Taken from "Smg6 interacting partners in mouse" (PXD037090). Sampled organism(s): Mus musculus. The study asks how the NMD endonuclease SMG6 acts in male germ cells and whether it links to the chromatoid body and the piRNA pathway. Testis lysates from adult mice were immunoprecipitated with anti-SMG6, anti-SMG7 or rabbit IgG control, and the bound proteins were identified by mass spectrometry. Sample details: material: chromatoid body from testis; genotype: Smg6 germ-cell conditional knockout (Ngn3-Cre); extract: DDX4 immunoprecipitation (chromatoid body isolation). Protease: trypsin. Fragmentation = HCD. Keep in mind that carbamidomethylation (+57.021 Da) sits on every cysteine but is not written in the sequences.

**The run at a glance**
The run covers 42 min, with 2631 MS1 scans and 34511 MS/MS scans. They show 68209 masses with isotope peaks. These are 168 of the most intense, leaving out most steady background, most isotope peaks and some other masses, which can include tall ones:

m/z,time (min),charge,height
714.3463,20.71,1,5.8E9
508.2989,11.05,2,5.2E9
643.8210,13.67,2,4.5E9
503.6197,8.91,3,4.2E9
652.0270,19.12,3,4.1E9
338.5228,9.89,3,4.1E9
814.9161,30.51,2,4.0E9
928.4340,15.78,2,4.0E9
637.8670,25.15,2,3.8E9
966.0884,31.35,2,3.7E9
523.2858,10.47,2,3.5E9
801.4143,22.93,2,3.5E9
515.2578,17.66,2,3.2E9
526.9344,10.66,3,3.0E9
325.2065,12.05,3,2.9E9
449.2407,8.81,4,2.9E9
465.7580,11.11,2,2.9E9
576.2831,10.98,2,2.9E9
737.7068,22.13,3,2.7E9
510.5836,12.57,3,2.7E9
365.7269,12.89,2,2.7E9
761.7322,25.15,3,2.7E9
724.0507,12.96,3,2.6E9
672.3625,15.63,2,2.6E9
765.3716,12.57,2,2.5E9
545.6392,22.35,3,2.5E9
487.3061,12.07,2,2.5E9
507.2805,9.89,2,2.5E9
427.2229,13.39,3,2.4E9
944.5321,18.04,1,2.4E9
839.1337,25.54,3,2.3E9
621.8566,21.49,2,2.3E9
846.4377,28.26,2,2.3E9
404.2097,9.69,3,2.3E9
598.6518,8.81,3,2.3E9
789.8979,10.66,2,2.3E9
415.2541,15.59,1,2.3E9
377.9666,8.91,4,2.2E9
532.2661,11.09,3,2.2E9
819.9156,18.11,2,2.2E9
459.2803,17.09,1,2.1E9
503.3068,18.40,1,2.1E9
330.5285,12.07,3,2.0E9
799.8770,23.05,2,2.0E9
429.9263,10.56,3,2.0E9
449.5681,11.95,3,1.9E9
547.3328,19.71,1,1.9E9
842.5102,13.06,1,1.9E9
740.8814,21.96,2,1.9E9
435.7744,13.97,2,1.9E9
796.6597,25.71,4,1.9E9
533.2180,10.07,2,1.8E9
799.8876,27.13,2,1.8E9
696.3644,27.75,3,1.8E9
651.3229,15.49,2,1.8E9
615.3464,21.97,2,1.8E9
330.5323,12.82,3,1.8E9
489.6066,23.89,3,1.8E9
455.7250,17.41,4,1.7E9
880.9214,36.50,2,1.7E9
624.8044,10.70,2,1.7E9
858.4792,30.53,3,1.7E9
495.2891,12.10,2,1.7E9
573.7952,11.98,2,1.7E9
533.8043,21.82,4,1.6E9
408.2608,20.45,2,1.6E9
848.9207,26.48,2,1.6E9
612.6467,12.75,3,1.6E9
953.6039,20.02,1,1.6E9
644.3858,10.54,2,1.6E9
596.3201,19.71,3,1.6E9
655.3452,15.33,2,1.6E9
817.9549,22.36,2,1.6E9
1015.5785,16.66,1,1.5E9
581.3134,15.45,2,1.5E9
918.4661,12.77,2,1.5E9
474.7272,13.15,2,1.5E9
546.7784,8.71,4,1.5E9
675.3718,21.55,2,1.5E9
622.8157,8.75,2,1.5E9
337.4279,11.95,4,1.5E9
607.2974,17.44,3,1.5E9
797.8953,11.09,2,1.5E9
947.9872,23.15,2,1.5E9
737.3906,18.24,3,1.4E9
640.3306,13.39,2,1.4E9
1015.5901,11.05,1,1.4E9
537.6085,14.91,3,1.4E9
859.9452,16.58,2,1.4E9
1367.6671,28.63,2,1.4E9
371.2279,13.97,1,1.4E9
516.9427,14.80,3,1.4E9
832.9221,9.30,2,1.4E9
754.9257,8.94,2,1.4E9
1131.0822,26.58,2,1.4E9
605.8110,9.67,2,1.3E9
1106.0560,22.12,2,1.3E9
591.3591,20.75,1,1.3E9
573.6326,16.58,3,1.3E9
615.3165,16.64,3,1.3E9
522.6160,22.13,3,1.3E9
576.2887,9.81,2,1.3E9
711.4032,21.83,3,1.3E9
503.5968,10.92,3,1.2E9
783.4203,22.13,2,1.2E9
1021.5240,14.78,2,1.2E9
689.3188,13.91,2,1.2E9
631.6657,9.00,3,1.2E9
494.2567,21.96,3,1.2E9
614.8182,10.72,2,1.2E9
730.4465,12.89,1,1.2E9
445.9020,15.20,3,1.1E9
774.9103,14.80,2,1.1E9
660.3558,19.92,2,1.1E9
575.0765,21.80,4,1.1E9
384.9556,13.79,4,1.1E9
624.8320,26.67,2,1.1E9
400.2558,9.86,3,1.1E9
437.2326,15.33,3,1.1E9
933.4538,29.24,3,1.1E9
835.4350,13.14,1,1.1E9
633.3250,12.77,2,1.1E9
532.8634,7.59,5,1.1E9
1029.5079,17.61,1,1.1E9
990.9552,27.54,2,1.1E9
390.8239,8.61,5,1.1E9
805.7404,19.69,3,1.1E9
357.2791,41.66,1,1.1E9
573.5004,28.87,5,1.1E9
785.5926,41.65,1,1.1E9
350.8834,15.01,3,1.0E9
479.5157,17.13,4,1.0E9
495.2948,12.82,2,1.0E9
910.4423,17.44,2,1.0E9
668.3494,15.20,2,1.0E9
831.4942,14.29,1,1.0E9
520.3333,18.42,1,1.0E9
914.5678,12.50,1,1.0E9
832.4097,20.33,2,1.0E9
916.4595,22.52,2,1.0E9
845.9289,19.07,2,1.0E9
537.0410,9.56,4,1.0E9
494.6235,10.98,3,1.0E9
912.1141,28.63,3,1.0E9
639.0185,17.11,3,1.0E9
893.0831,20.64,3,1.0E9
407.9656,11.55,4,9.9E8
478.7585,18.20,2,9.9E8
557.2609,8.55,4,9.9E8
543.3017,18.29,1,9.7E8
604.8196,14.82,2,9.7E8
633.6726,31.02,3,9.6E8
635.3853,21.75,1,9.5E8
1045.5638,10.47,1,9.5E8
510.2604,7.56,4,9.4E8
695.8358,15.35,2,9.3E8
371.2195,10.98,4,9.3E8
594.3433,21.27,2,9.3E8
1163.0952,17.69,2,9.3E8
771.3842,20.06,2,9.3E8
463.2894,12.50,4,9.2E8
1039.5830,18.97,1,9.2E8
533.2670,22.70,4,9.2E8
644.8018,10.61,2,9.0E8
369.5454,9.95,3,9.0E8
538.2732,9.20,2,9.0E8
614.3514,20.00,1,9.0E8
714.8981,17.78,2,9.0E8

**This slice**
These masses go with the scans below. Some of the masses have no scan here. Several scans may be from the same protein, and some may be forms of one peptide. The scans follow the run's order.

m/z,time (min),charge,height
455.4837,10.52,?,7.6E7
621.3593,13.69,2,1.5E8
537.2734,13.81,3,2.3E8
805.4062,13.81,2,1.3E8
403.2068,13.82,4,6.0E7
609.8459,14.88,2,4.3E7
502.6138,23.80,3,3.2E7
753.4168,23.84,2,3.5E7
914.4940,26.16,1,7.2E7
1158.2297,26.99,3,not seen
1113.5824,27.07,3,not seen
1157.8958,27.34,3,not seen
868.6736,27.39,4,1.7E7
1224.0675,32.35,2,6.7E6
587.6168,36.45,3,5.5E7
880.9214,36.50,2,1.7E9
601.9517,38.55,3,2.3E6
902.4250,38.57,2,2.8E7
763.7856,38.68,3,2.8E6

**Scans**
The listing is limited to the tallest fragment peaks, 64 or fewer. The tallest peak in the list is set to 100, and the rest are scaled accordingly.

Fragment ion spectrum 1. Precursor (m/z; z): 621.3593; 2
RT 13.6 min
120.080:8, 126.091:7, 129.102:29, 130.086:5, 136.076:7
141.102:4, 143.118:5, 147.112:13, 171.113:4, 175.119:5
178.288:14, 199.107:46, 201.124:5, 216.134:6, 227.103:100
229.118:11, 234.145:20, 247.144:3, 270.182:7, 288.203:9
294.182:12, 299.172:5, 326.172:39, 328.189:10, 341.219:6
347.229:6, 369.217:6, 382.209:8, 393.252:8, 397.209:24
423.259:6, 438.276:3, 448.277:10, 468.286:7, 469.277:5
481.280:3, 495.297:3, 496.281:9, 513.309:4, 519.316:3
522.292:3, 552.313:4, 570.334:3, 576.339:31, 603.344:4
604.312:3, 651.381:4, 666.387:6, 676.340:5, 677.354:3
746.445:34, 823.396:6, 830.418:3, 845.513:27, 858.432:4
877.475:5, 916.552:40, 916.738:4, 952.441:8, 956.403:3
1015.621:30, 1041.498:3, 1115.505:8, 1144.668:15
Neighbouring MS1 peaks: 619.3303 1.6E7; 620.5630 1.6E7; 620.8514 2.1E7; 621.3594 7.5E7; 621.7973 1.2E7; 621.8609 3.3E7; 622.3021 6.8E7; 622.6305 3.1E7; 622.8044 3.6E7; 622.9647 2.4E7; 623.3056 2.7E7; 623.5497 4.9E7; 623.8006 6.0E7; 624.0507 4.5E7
Marked peaks: y1 +K (147.112); y2 +S (234.145); y3 +I (347.229); y4 +T (448.277); y5 +A (519.316); y6 +G (576.339); y7 +K(ac) (746.445); y8 +V (845.513); y8(2+) (423.259); y9 +A (916.552); y10 +V (1015.621); y11 +E (1144.668); b2 +PE (227.103); b3 +V (326.172); b4 +A (397.209); b5 +V (496.281); b6 +K(ac) (666.387); y1-H2O (129.102); y1-NH3 (130.086); y2-H2O (216.134); b9-H2O (877.475); a2 (199.107); a4 (369.217); a5 (468.286); int. VA (171.113); int. IS (201.124); int. EV (229.118); int. VK(ac) (270.182); int. K(ac)GA (299.172); int. AVK(ac) (341.219); immonium K(ac)-NH3 (126.091); immonium K(ac) (143.118)
Suggested sequence: PEVAVK(ac)GATISK
P(correct): 0.99
From: Histone H2B type 1-A (H2bc1, P70696)

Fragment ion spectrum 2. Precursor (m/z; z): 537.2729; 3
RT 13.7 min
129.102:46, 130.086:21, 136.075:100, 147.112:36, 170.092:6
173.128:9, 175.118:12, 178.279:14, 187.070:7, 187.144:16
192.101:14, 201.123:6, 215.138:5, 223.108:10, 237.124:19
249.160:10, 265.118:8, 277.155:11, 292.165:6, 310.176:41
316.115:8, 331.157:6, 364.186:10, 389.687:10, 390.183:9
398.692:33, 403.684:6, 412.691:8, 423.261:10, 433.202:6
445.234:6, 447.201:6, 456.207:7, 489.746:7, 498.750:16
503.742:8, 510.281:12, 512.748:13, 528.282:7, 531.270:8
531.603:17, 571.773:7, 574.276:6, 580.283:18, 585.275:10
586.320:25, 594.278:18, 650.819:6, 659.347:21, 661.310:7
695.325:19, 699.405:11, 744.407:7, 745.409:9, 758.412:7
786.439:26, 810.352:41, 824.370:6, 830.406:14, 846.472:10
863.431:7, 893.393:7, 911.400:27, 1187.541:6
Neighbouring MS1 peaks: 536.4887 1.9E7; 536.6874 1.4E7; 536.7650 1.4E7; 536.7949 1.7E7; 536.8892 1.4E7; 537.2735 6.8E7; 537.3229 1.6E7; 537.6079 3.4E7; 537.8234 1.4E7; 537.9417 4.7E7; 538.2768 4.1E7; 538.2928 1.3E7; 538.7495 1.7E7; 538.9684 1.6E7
Marked peaks: y1 +K (147.112); y2 +Y (310.176); y3 +I (423.261); y4 +Y (586.320); y5 +I (699.405); y6 +S (786.439); b3 +CRK (445.234); b4 +E (574.276); b5 +S (661.310); b5(2+) (331.157); b6 +Y (824.370); b6(2+) (412.691); b7 +S (911.400); b7(2+) (456.207); b8(2+) +I (512.748); b9 +Y (1187.541); b9(2+) (594.278); b10(2+) +I (650.819); y1-H2O (129.102); y1-NH3 (130.086); y2-H2O (292.165); b6-H2O(2+) (403.684); b7-H2O (893.393); b7-H2O(2+) (447.201); b8-H2O(2+) (503.742); b9-H2O(2+) (585.275); parent-H2O(3+) (531.270); parent-NH3(3+) (531.603); int. SI-CO (173.128); int. SI (201.123); int. IY-CO (249.160); int. IY (277.155); int. YSI (364.186); immonium Y (136.075)
Suggested sequence: CRKESYSIYIYK
P(correct): 0.99
From: Histone H2B type 1-A (H2bc1, P70696)

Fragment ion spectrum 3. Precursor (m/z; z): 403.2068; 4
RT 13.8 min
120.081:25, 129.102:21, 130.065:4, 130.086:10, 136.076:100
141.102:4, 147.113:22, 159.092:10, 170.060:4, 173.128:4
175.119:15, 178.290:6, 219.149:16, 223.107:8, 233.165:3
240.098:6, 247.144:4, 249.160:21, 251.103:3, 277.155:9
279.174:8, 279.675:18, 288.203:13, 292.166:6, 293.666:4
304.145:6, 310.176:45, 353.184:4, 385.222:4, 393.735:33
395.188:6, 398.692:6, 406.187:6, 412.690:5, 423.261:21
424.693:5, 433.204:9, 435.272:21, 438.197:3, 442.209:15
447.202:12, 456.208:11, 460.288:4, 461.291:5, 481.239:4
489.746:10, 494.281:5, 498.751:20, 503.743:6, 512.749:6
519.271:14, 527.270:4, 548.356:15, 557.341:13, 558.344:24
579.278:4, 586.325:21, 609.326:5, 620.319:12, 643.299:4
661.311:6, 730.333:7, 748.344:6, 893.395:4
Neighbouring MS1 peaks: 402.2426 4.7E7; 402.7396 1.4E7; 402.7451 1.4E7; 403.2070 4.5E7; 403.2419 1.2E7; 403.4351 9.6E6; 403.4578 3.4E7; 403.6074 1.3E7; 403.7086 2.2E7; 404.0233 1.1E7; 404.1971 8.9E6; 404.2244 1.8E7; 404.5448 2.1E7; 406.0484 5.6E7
The same neutral mass as scan 2, in a different charge state and at about the same time. The peaks in common include scan 2's b5, b6(2+), b7(2+), b8(2+), y1, y2, y3 and y4.
Marked peaks: y1 +K (147.113); y2 +Y (310.176); y3 +I (423.261); y4 +Y (586.325); y4(2+) (293.666); b5 (661.311); b6(2+) +Y (412.690); b7(2+) +S (456.208); b8(2+) +I (512.749); y1-H2O (129.102); y1-NH3 (130.086); y2-H2O (292.166); b5-H2O (643.299); b7-H2O (893.395); b7-H2O(2+) (447.202); b8-H2O(2+) (503.743); immonium Y (136.076)
Suggested sequence: CRKESYSIYIYK
P(correct): 0.99
From: Histone H2B type 1-A (H2bc1, P70696)

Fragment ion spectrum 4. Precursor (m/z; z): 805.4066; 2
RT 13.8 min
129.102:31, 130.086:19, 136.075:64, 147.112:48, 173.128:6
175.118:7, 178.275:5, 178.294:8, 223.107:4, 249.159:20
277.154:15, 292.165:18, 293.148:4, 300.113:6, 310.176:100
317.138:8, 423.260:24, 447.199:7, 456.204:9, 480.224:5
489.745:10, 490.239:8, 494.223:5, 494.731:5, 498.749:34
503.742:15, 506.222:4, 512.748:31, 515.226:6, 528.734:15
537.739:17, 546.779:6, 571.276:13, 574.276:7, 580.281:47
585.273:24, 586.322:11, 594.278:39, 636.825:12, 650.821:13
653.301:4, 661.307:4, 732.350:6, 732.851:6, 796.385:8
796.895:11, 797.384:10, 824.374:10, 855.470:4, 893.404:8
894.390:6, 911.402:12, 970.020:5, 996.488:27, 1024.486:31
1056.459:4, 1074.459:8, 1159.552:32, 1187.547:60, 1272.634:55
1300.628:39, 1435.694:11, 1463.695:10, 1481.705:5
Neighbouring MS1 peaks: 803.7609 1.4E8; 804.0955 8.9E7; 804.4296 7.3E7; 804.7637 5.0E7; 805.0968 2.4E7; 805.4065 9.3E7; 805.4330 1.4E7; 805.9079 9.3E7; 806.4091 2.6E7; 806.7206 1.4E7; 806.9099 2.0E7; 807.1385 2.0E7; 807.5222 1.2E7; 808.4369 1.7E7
Same neutral mass as scan 3, at another charge and at about the same time. Shared peaks include scan 3's b5, b7(2+), b8(2+), y1, y2, y3 and y4.
Marked peaks: y1 +K (147.112); y2 +Y (310.176); y3 +I (423.260); y4 +Y (586.322); b2 +CR (317.138); b4 +KE (574.276); b5 +S (661.307); b6 +Y (824.374); b7 +S (911.402); b7(2+) (456.204); b8 +I (1024.486); b8(2+) (512.748); b9 +Y (1187.547); b9(2+) (594.278); b10 +I (1300.628); b10(2+) (650.821); b11 +Y (1463.695); b11(2+) (732.350); y1-H2O (129.102); y1-NH3 (130.086); y2-H2O (292.165); y2-NH3 (293.148); b2-NH3 (300.113); b7-H2O(2+) (447.199); b8-H2O(2+) (503.742); b9-H2O(2+) (585.273); a8 (996.488); a9 (1159.552); a10 (1272.634); a11 (1435.694); parent-NH3(2+) (796.895); int. IY-CO (249.159); int. IY (277.154); immonium Y (136.075); b11(2+) 13C (732.851)
Suggested sequence: CRKESYSIYIYK
P(correct): 0.99
From: Histone H2B type 1-A (H2bc1, P70696)

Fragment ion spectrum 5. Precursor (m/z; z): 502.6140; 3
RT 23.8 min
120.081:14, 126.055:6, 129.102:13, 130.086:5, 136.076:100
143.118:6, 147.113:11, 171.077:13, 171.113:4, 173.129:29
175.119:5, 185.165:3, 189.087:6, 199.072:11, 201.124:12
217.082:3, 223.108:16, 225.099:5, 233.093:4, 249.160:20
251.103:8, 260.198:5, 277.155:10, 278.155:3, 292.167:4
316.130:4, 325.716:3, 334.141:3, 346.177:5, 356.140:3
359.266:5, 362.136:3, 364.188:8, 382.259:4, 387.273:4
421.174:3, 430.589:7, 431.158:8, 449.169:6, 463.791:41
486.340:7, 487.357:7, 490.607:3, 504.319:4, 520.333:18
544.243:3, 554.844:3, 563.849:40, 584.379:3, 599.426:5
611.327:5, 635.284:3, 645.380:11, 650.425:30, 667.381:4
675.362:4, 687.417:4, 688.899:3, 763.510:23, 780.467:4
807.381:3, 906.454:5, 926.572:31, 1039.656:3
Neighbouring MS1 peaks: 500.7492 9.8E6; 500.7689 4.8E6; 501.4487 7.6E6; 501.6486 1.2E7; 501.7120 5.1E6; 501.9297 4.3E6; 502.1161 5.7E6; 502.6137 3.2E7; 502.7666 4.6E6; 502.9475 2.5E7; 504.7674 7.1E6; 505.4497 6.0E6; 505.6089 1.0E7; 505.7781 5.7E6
Marked peaks: y1 +K (147.113); y2 +L (260.198); y3 +V (359.266); y4 +K (487.357); y5 +Y (650.425); y5(2+) (325.716); y6 +I (763.510); y6(2+) (382.259); y7 +Y (926.572); y7(2+) (463.791); y8 +I (1039.656); y8(2+) (520.333); y9(2+) +S (563.849); y10(2+) +Y (645.380); y10(3+) (430.589); y11(2+) +S (688.899); b2 +ES (217.082); y1-H2O (129.102); y1-NH3 (130.086); y9-H2O(2+) (554.844); b2-H2O (199.072); b3-H2O (362.136); b4-H2O (449.169); a2 (189.087); int. SI-CO (173.129); int. SI (201.124); int. SY-CO (223.108); int. SY-H2O (233.093); int. IY-CO (249.160); int. SY (251.103); int. IY (277.155); int. YK (292.167); int. YSI-H2O (346.177); int. YSI (364.188); int. IYKV (504.319); immonium Y (136.076)
Suggested sequence: ESYSIYIYKVLK
P(correct): 0.99
From: Histone H2B type 1-A (H2bc1, P70696)

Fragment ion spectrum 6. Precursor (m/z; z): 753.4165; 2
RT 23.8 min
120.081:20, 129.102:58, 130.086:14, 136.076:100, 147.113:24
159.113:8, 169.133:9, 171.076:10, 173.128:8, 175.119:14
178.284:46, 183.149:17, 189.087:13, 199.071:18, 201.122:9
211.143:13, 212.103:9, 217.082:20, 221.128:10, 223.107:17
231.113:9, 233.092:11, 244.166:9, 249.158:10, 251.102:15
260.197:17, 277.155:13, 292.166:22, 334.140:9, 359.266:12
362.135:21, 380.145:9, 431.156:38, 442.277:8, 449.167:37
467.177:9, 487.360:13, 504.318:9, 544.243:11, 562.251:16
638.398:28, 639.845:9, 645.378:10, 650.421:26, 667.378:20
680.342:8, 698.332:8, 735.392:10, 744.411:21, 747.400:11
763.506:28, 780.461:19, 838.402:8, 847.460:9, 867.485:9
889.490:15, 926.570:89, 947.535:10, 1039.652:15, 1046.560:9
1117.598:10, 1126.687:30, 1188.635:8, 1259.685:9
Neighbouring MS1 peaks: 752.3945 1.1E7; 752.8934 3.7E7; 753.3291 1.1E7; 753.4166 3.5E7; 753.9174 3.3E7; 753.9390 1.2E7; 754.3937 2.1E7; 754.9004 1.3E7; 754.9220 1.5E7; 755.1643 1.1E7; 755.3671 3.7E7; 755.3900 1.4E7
Same neutral mass as scan 5, in a different charge state and at about the same time. Shared peaks include scan 5's y2, y3, y4, y5, y6, y7, y8 and y10(2+).
Marked peaks: y1 +K (147.113); y2 +L (260.197); y3 +V (359.266); y4 +K (487.360); y5 +Y (650.421); y6 +I (763.506); y7 +Y (926.570); y8 +I (1039.652); y9 +S (1126.687); y10(2+) +Y (645.378); b2 +ES (217.082); b3 +Y (380.145); b4 +S (467.177); y1-H2O (129.102); y1-NH3 (130.086); b2-H2O (199.071); b3-H2O (362.135); b4-H2O (449.167); b5-H2O (562.251); b7-H2O (838.402); a2 (189.087); parent-H2O(2+) (744.411); int. SI-CO (173.128); int. SI (201.122); int. SY-CO (223.107); int. SY-H2O (233.092); int. IY-CO (249.158); int. SY (251.102); int. IY (277.155); int. YK (292.166); int. IYKV (504.318); immonium Y (136.076)
Suggested sequence: ESYSIYIYKVLK
P(correct): 0.99
From: Histone H2B type 1-A (H2bc1, P70696)

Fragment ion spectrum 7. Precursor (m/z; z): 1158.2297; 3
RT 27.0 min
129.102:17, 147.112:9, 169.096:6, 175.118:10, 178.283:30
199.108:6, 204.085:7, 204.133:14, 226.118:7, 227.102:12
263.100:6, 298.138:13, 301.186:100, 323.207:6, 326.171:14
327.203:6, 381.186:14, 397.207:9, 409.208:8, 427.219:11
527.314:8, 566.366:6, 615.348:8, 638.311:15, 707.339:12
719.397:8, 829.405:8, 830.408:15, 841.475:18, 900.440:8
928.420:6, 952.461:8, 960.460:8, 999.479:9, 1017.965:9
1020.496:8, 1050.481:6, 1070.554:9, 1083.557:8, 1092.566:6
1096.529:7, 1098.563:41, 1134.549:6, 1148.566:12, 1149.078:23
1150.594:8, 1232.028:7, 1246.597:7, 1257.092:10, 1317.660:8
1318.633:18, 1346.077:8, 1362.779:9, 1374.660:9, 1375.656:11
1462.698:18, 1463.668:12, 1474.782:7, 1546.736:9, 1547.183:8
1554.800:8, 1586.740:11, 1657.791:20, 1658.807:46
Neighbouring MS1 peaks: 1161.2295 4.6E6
Marked peaks: y1 +K (147.112); y2 +G (204.133); y3 +P (301.186); y8 (960.460); y11 +LMN (1318.633); y28(2+) (1546.736); b3 +KDH (381.186); b7 (829.405); b10 +VAV (1098.563); b19(2+) (1020.496); b21(2+) +N(deam)L (1134.549); b23(2+) +MN (1257.092); b28(2+) (1586.740); y1-H2O (129.102); b2-H2O (226.118); b2-NH3 (227.102); int. PTK (327.203)
Suggested sequence: KDHPFGFVAVPTKNPDGTMN(deam)LMNWECAIPGK
P(correct): 0.45
Competing matches: KDHPFGFVAVPTKNPDGTMNLMNWECAIPGK at M+1 (0.35); KDHPFGFVAVPTKN(deam)PDGTMNLMNWECAIPGK (0.10)
Either deamidation, or the instrument picked a heavier isotope.
From: SUMO-conjugating enzyme UBC9 (Ube2i, P63280)

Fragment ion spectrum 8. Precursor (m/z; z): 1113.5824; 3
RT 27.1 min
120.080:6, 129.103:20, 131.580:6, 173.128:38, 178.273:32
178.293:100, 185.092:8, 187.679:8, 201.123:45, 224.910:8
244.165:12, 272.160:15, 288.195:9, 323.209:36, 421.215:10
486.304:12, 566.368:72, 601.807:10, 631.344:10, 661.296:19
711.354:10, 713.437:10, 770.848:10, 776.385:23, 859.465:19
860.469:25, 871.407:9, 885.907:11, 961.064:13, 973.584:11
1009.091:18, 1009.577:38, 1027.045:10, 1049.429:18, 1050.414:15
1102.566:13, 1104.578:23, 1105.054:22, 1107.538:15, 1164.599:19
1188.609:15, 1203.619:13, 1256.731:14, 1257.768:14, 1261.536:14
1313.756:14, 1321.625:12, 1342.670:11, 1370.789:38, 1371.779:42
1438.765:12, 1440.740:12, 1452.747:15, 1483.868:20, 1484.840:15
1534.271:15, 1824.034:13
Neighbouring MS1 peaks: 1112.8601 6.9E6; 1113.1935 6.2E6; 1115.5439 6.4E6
Marked peaks: nothing assigned
Suggested sequence: no reliable match

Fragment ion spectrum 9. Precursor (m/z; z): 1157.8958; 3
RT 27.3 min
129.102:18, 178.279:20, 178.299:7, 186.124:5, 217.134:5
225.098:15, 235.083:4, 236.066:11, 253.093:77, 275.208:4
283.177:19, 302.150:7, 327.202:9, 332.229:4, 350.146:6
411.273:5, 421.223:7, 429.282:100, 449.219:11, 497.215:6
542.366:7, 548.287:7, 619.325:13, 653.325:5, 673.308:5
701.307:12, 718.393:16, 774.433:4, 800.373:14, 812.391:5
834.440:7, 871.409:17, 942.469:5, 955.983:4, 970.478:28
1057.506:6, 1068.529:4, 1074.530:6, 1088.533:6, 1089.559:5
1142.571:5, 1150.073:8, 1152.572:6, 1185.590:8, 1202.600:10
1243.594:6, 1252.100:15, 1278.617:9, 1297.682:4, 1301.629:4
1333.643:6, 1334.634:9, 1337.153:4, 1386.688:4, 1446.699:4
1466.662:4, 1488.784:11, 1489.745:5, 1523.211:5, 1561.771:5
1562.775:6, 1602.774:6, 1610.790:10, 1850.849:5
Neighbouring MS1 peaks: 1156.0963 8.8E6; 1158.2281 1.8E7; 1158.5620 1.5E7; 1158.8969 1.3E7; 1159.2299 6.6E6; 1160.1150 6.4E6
Marked peaks: y2 +KK (275.208); y3 +G (332.229); y4 +P (429.282); y5 +I (542.366); y10 (1202.600); y11 +M (1333.643); y28(2+) (1561.771); b2 +DH (253.093); b3 +P (350.146); b4 +F (497.215); b6 +GF (701.307); b7 +V (800.373); b8 +A (871.409); b9 +V (970.478); y1-H2O (129.102); y4-H2O (411.273); b2-H2O (235.083); a2 (225.098); a6 (673.308); int. GK (186.124); int. PGK (283.177); int. PFG (302.150); int. PTK (327.202); int. PFGF (449.219); int. PFGFV (548.287); int. PFGFVA (619.325); int. PTKNPD (653.325)
Suggested sequence: DHPFGFVAVPTKNPDGTMNLMNWECAIPGKK
P(correct): 0.99
From: SUMO-conjugating enzyme UBC9 (Ube2i, P63280)

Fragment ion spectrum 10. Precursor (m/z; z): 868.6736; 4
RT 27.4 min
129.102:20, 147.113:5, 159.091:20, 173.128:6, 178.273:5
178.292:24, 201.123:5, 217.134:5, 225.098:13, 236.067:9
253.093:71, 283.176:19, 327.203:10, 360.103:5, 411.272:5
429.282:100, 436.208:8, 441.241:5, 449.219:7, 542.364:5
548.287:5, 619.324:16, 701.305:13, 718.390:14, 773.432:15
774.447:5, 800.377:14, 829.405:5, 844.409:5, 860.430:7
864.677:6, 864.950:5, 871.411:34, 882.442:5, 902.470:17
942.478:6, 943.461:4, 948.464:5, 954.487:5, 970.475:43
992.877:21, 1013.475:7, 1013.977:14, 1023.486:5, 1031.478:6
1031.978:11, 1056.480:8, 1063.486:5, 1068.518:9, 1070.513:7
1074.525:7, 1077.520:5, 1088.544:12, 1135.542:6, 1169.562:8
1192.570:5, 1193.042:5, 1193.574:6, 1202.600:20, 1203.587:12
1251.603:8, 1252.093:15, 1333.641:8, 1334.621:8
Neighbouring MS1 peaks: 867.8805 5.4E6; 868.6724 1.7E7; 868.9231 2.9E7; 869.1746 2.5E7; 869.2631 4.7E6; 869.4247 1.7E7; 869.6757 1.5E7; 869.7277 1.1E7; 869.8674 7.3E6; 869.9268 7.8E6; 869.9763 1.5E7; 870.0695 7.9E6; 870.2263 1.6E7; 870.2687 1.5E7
Same neutral mass as scan 9, in a different charge state and at about the same time. Shared peaks include scan 9's b6, b7, b8, b9, y4, y5, y10 and y11.
Marked peaks: y1 +K (147.113); y4 +PGK (429.282); y5 +I (542.364); y7 +CA (773.432); y8 +E (902.470); y9 +W (1088.544); y10 +N (1202.600); y11 +M (1333.641); y18(2+) (1031.478); y22(2+) (1251.603); b2 +DH (253.093); b6 (701.305); b7 +V (800.377); b8 +A (871.411); b8(2+) (436.208); b9 +V (970.475); b19(2+) (1013.475); b21(2+) +LM (1135.542); b22(2+) +N (1192.570); y1-H2O (129.102); y4-H2O (411.272); a2 (225.098); a9 (942.478); int. PGK (283.176); int. PTK (327.203); int. PFGF (449.219); int. PFGFV (548.287); int. PFGFVA (619.324); immonium W (159.091); b19(2+) 13C (1013.977); y18(2+) 13C (1031.978)
Suggested sequence: DHPFGFVAVPTKNPDGTMNLMNWECAIPGKK
P(correct): 0.99
From: SUMO-conjugating enzyme UBC9 (Ube2i, P63280)

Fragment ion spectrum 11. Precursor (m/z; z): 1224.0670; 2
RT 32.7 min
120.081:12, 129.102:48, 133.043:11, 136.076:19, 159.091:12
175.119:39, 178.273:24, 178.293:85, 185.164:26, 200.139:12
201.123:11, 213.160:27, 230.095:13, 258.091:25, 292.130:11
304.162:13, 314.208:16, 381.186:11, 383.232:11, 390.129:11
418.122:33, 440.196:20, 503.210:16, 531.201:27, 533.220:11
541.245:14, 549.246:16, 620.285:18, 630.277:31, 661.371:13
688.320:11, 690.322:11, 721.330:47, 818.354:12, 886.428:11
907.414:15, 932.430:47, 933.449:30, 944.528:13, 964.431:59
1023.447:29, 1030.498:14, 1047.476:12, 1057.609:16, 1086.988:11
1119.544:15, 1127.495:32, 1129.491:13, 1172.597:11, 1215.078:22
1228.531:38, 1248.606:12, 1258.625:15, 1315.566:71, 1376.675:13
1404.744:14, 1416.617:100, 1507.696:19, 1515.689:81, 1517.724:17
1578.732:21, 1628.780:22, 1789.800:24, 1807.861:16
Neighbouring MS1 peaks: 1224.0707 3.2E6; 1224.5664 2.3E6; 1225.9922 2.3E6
Marked peaks: nothing assigned
Suggested sequence: unidentified
Part of the spectrum fits: LVTSPCCIVTSTYGWTANMER [z=2] - y1 (175.119); b2 (213.160); y2 (304.162); b3 (314.208); y4 (549.246); y5 (620.285); y6 (721.330); b7 (818.354); y7 (907.414); y8 (964.431); y9 (1127.495); y11 (1315.566); y12 (1416.617); y13 (1515.689); y14 (1628.780)

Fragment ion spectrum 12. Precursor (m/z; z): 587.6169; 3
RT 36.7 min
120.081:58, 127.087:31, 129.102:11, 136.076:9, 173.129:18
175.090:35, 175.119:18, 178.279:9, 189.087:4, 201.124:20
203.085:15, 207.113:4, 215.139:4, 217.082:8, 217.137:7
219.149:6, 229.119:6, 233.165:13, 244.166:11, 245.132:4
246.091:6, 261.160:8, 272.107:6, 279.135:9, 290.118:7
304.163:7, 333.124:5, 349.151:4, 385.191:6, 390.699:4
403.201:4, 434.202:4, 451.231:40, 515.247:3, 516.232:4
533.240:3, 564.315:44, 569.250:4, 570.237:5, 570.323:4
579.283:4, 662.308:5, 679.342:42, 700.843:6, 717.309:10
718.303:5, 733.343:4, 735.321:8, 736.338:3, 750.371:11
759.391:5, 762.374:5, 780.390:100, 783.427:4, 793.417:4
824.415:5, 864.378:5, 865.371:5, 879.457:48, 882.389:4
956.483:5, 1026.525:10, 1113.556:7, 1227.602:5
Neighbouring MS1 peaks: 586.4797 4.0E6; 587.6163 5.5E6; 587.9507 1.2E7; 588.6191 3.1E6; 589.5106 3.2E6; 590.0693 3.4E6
Marked peaks: y1 +R (175.119); y2 +E (304.163); y3 +F (451.231); y4 +I (564.315); y5 +D (679.342); y6 +T (780.390); y6(2+) (390.699); y7 +V (879.457); y8 +F (1026.525); y9 +S (1113.556); y10 +N (1227.602); b2 +AM (203.085); b3 +S (290.118); b4 +I (403.201); b7 +MNS (735.321); b8 +F (882.389); y3-NH3 (434.202); y6-H2O (762.374); b3-H2O (272.107); b4-H2O (385.191); b5-H2O (516.232); b7-H2O (717.309); b8-H2O (864.378); a2 (175.090); int. SI-CO (173.129); int. TD-CO (189.087); int. SI (201.124); int. TD (217.082); int. IM-CO (217.137); int. DI (229.119); int. IF-CO (233.165); int. IM (245.132); int. MN (246.091); int. IF (261.160); int. MNS (333.124); int. NSF (349.151); immonium F (120.081)
Suggested sequence: AMSIMNSFVTDIFER
P(correct): 0.99
From: Histone H2B type 1-A (H2bc1, P70696)

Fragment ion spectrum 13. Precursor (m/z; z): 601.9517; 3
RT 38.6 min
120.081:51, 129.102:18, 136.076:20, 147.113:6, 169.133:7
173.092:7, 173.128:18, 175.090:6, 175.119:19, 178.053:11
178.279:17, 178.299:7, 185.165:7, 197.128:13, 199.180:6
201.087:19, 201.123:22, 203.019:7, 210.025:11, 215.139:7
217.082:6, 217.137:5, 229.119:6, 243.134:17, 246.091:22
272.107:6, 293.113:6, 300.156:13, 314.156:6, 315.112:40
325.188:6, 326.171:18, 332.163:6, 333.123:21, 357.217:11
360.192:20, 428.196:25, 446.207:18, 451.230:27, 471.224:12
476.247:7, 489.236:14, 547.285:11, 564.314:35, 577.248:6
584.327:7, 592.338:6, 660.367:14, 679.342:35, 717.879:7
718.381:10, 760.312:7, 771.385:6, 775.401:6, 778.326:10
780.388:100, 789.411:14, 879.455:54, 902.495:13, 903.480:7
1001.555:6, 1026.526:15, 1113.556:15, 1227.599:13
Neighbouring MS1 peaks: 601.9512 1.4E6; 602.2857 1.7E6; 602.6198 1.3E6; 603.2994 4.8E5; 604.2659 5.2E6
Compared with scan 12, the neutral mass is about 43.00 Da heavier. The peaks in common include scan 12's y3, y4, y5, y6, y7, y8, y9 and y10. Moved by the same mass: scan 12's b2 to 246.091, b3 to 333.123, b4 to 446.207, b7 to 778.326.
Marked peaks: y1 +R (175.119); y3 +FE (451.230); y4 +I (564.314); y5 +D (679.342); y6 +T (780.388); y7 +V (879.455); y8 +F (1026.526); y9 +S (1113.556); y10 +N (1227.599); b2 +(carb)-AM (246.091); b3 +S (333.123); b4 +I (446.207); b5 +M (577.248); b7 +NS (778.326); y4-NH3 (547.285); b3-H2O (315.112); b4-H2O (428.196); b7-H2O (760.312); int. SI-CO (173.128); int. SI (201.123); int. TD (217.082); int. DI (229.119); int. MSI-H2O (314.156); int. MSI (332.163); immonium F (120.081)
Suggested sequence: (carb)-AMSIMNSFVTDIFER
P(correct): 0.85
Competing matches: something else (0.15)
From: Histone H2B type 1-A (H2bc1, P70696)

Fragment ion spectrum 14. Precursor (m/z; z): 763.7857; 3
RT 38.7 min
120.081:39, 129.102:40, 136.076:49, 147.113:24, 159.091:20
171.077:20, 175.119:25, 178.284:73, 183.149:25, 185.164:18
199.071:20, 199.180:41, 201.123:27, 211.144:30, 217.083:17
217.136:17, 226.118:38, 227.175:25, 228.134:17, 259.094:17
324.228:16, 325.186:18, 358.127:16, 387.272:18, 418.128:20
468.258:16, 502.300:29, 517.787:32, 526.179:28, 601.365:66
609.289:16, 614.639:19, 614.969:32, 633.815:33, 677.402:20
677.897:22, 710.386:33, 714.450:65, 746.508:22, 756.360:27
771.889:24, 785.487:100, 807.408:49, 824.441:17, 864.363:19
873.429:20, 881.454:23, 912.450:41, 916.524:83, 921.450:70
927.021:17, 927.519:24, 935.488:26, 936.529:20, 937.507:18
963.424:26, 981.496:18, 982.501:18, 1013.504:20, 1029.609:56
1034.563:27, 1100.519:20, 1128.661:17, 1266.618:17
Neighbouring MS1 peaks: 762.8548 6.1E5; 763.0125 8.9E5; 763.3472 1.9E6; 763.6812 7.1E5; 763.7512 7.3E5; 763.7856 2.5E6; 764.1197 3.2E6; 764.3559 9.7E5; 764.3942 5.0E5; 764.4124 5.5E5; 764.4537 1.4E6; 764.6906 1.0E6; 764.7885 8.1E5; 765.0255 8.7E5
Marked peaks: y1 +R (175.119); y3 +VL (387.272); y4 +D (502.300); y5 +V (601.365); y6 +L (714.450); y7 +A (785.487); y8 +M (916.524); y9 +I (1029.609); y12(2+) +PQV (677.402); y17(2+) (927.021); b2 +LI (227.175); b3 +P (324.228); a2 (199.180); int. PQV (325.186); immonium F (120.081); y17(2+) 13C (927.519)
Suggested sequence: LIPLPSAPFPQVIMALVDVLR
P(correct): 0.99
From: Speckle targeted PIP5K1A-regulated poly(A) polymerase (Tut1, Q8R3F9)

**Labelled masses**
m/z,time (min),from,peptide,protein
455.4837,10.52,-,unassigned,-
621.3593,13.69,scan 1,PEVAVK(ac)GATISK,H2bc1
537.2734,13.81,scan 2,CRKESYSIYIYK,H2bc1
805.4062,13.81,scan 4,CRKESYSIYIYK,H2bc1
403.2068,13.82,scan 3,CRKESYSIYIYK,H2bc1
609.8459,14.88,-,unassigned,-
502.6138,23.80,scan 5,ESYSIYIYKVLK,H2bc1
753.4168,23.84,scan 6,ESYSIYIYKVLK,H2bc1
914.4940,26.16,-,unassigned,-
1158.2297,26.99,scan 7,KDHPFGFVAVPTKNPDGTMN(deam)LMNWECAIPGK (uncertain),Ube2i
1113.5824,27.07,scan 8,unassigned,-
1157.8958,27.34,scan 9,DHPFGFVAVPTKNPDGTMNLMNWECAIPGKK,Ube2i
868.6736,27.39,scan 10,DHPFGFVAVPTKNPDGTMNLMNWECAIPGKK,Ube2i
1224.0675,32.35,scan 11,unassigned,-
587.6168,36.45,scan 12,AMSIMNSFVTDIFER,H2bc1
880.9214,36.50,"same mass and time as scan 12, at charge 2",AMSIMNSFVTDIFER,H2bc1
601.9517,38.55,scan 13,(carb)-AMSIMNSFVTDIFER,H2bc1
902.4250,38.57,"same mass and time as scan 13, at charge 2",(carb)-AMSIMNSFVTDIFER,H2bc1
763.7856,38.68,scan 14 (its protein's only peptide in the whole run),LIPLPSAPFPQVIMALVDVLR,Tut1 (rests on one peptide)

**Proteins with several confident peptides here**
- Scans 1, 2, 3, 4, 5, 6, 12 and 13: 4 peptides of Histone H2B type 1-A (H2bc1, P70696). These scans cover residues 2-13, 34-48 and 60-74 of its 127 residues.
- Scans 7, 9 and 10: 2 peptides of SUMO-conjugating enzyme UBC9 (Ube2i, P63280). These scans cover residues 18-49 of its 158 residues.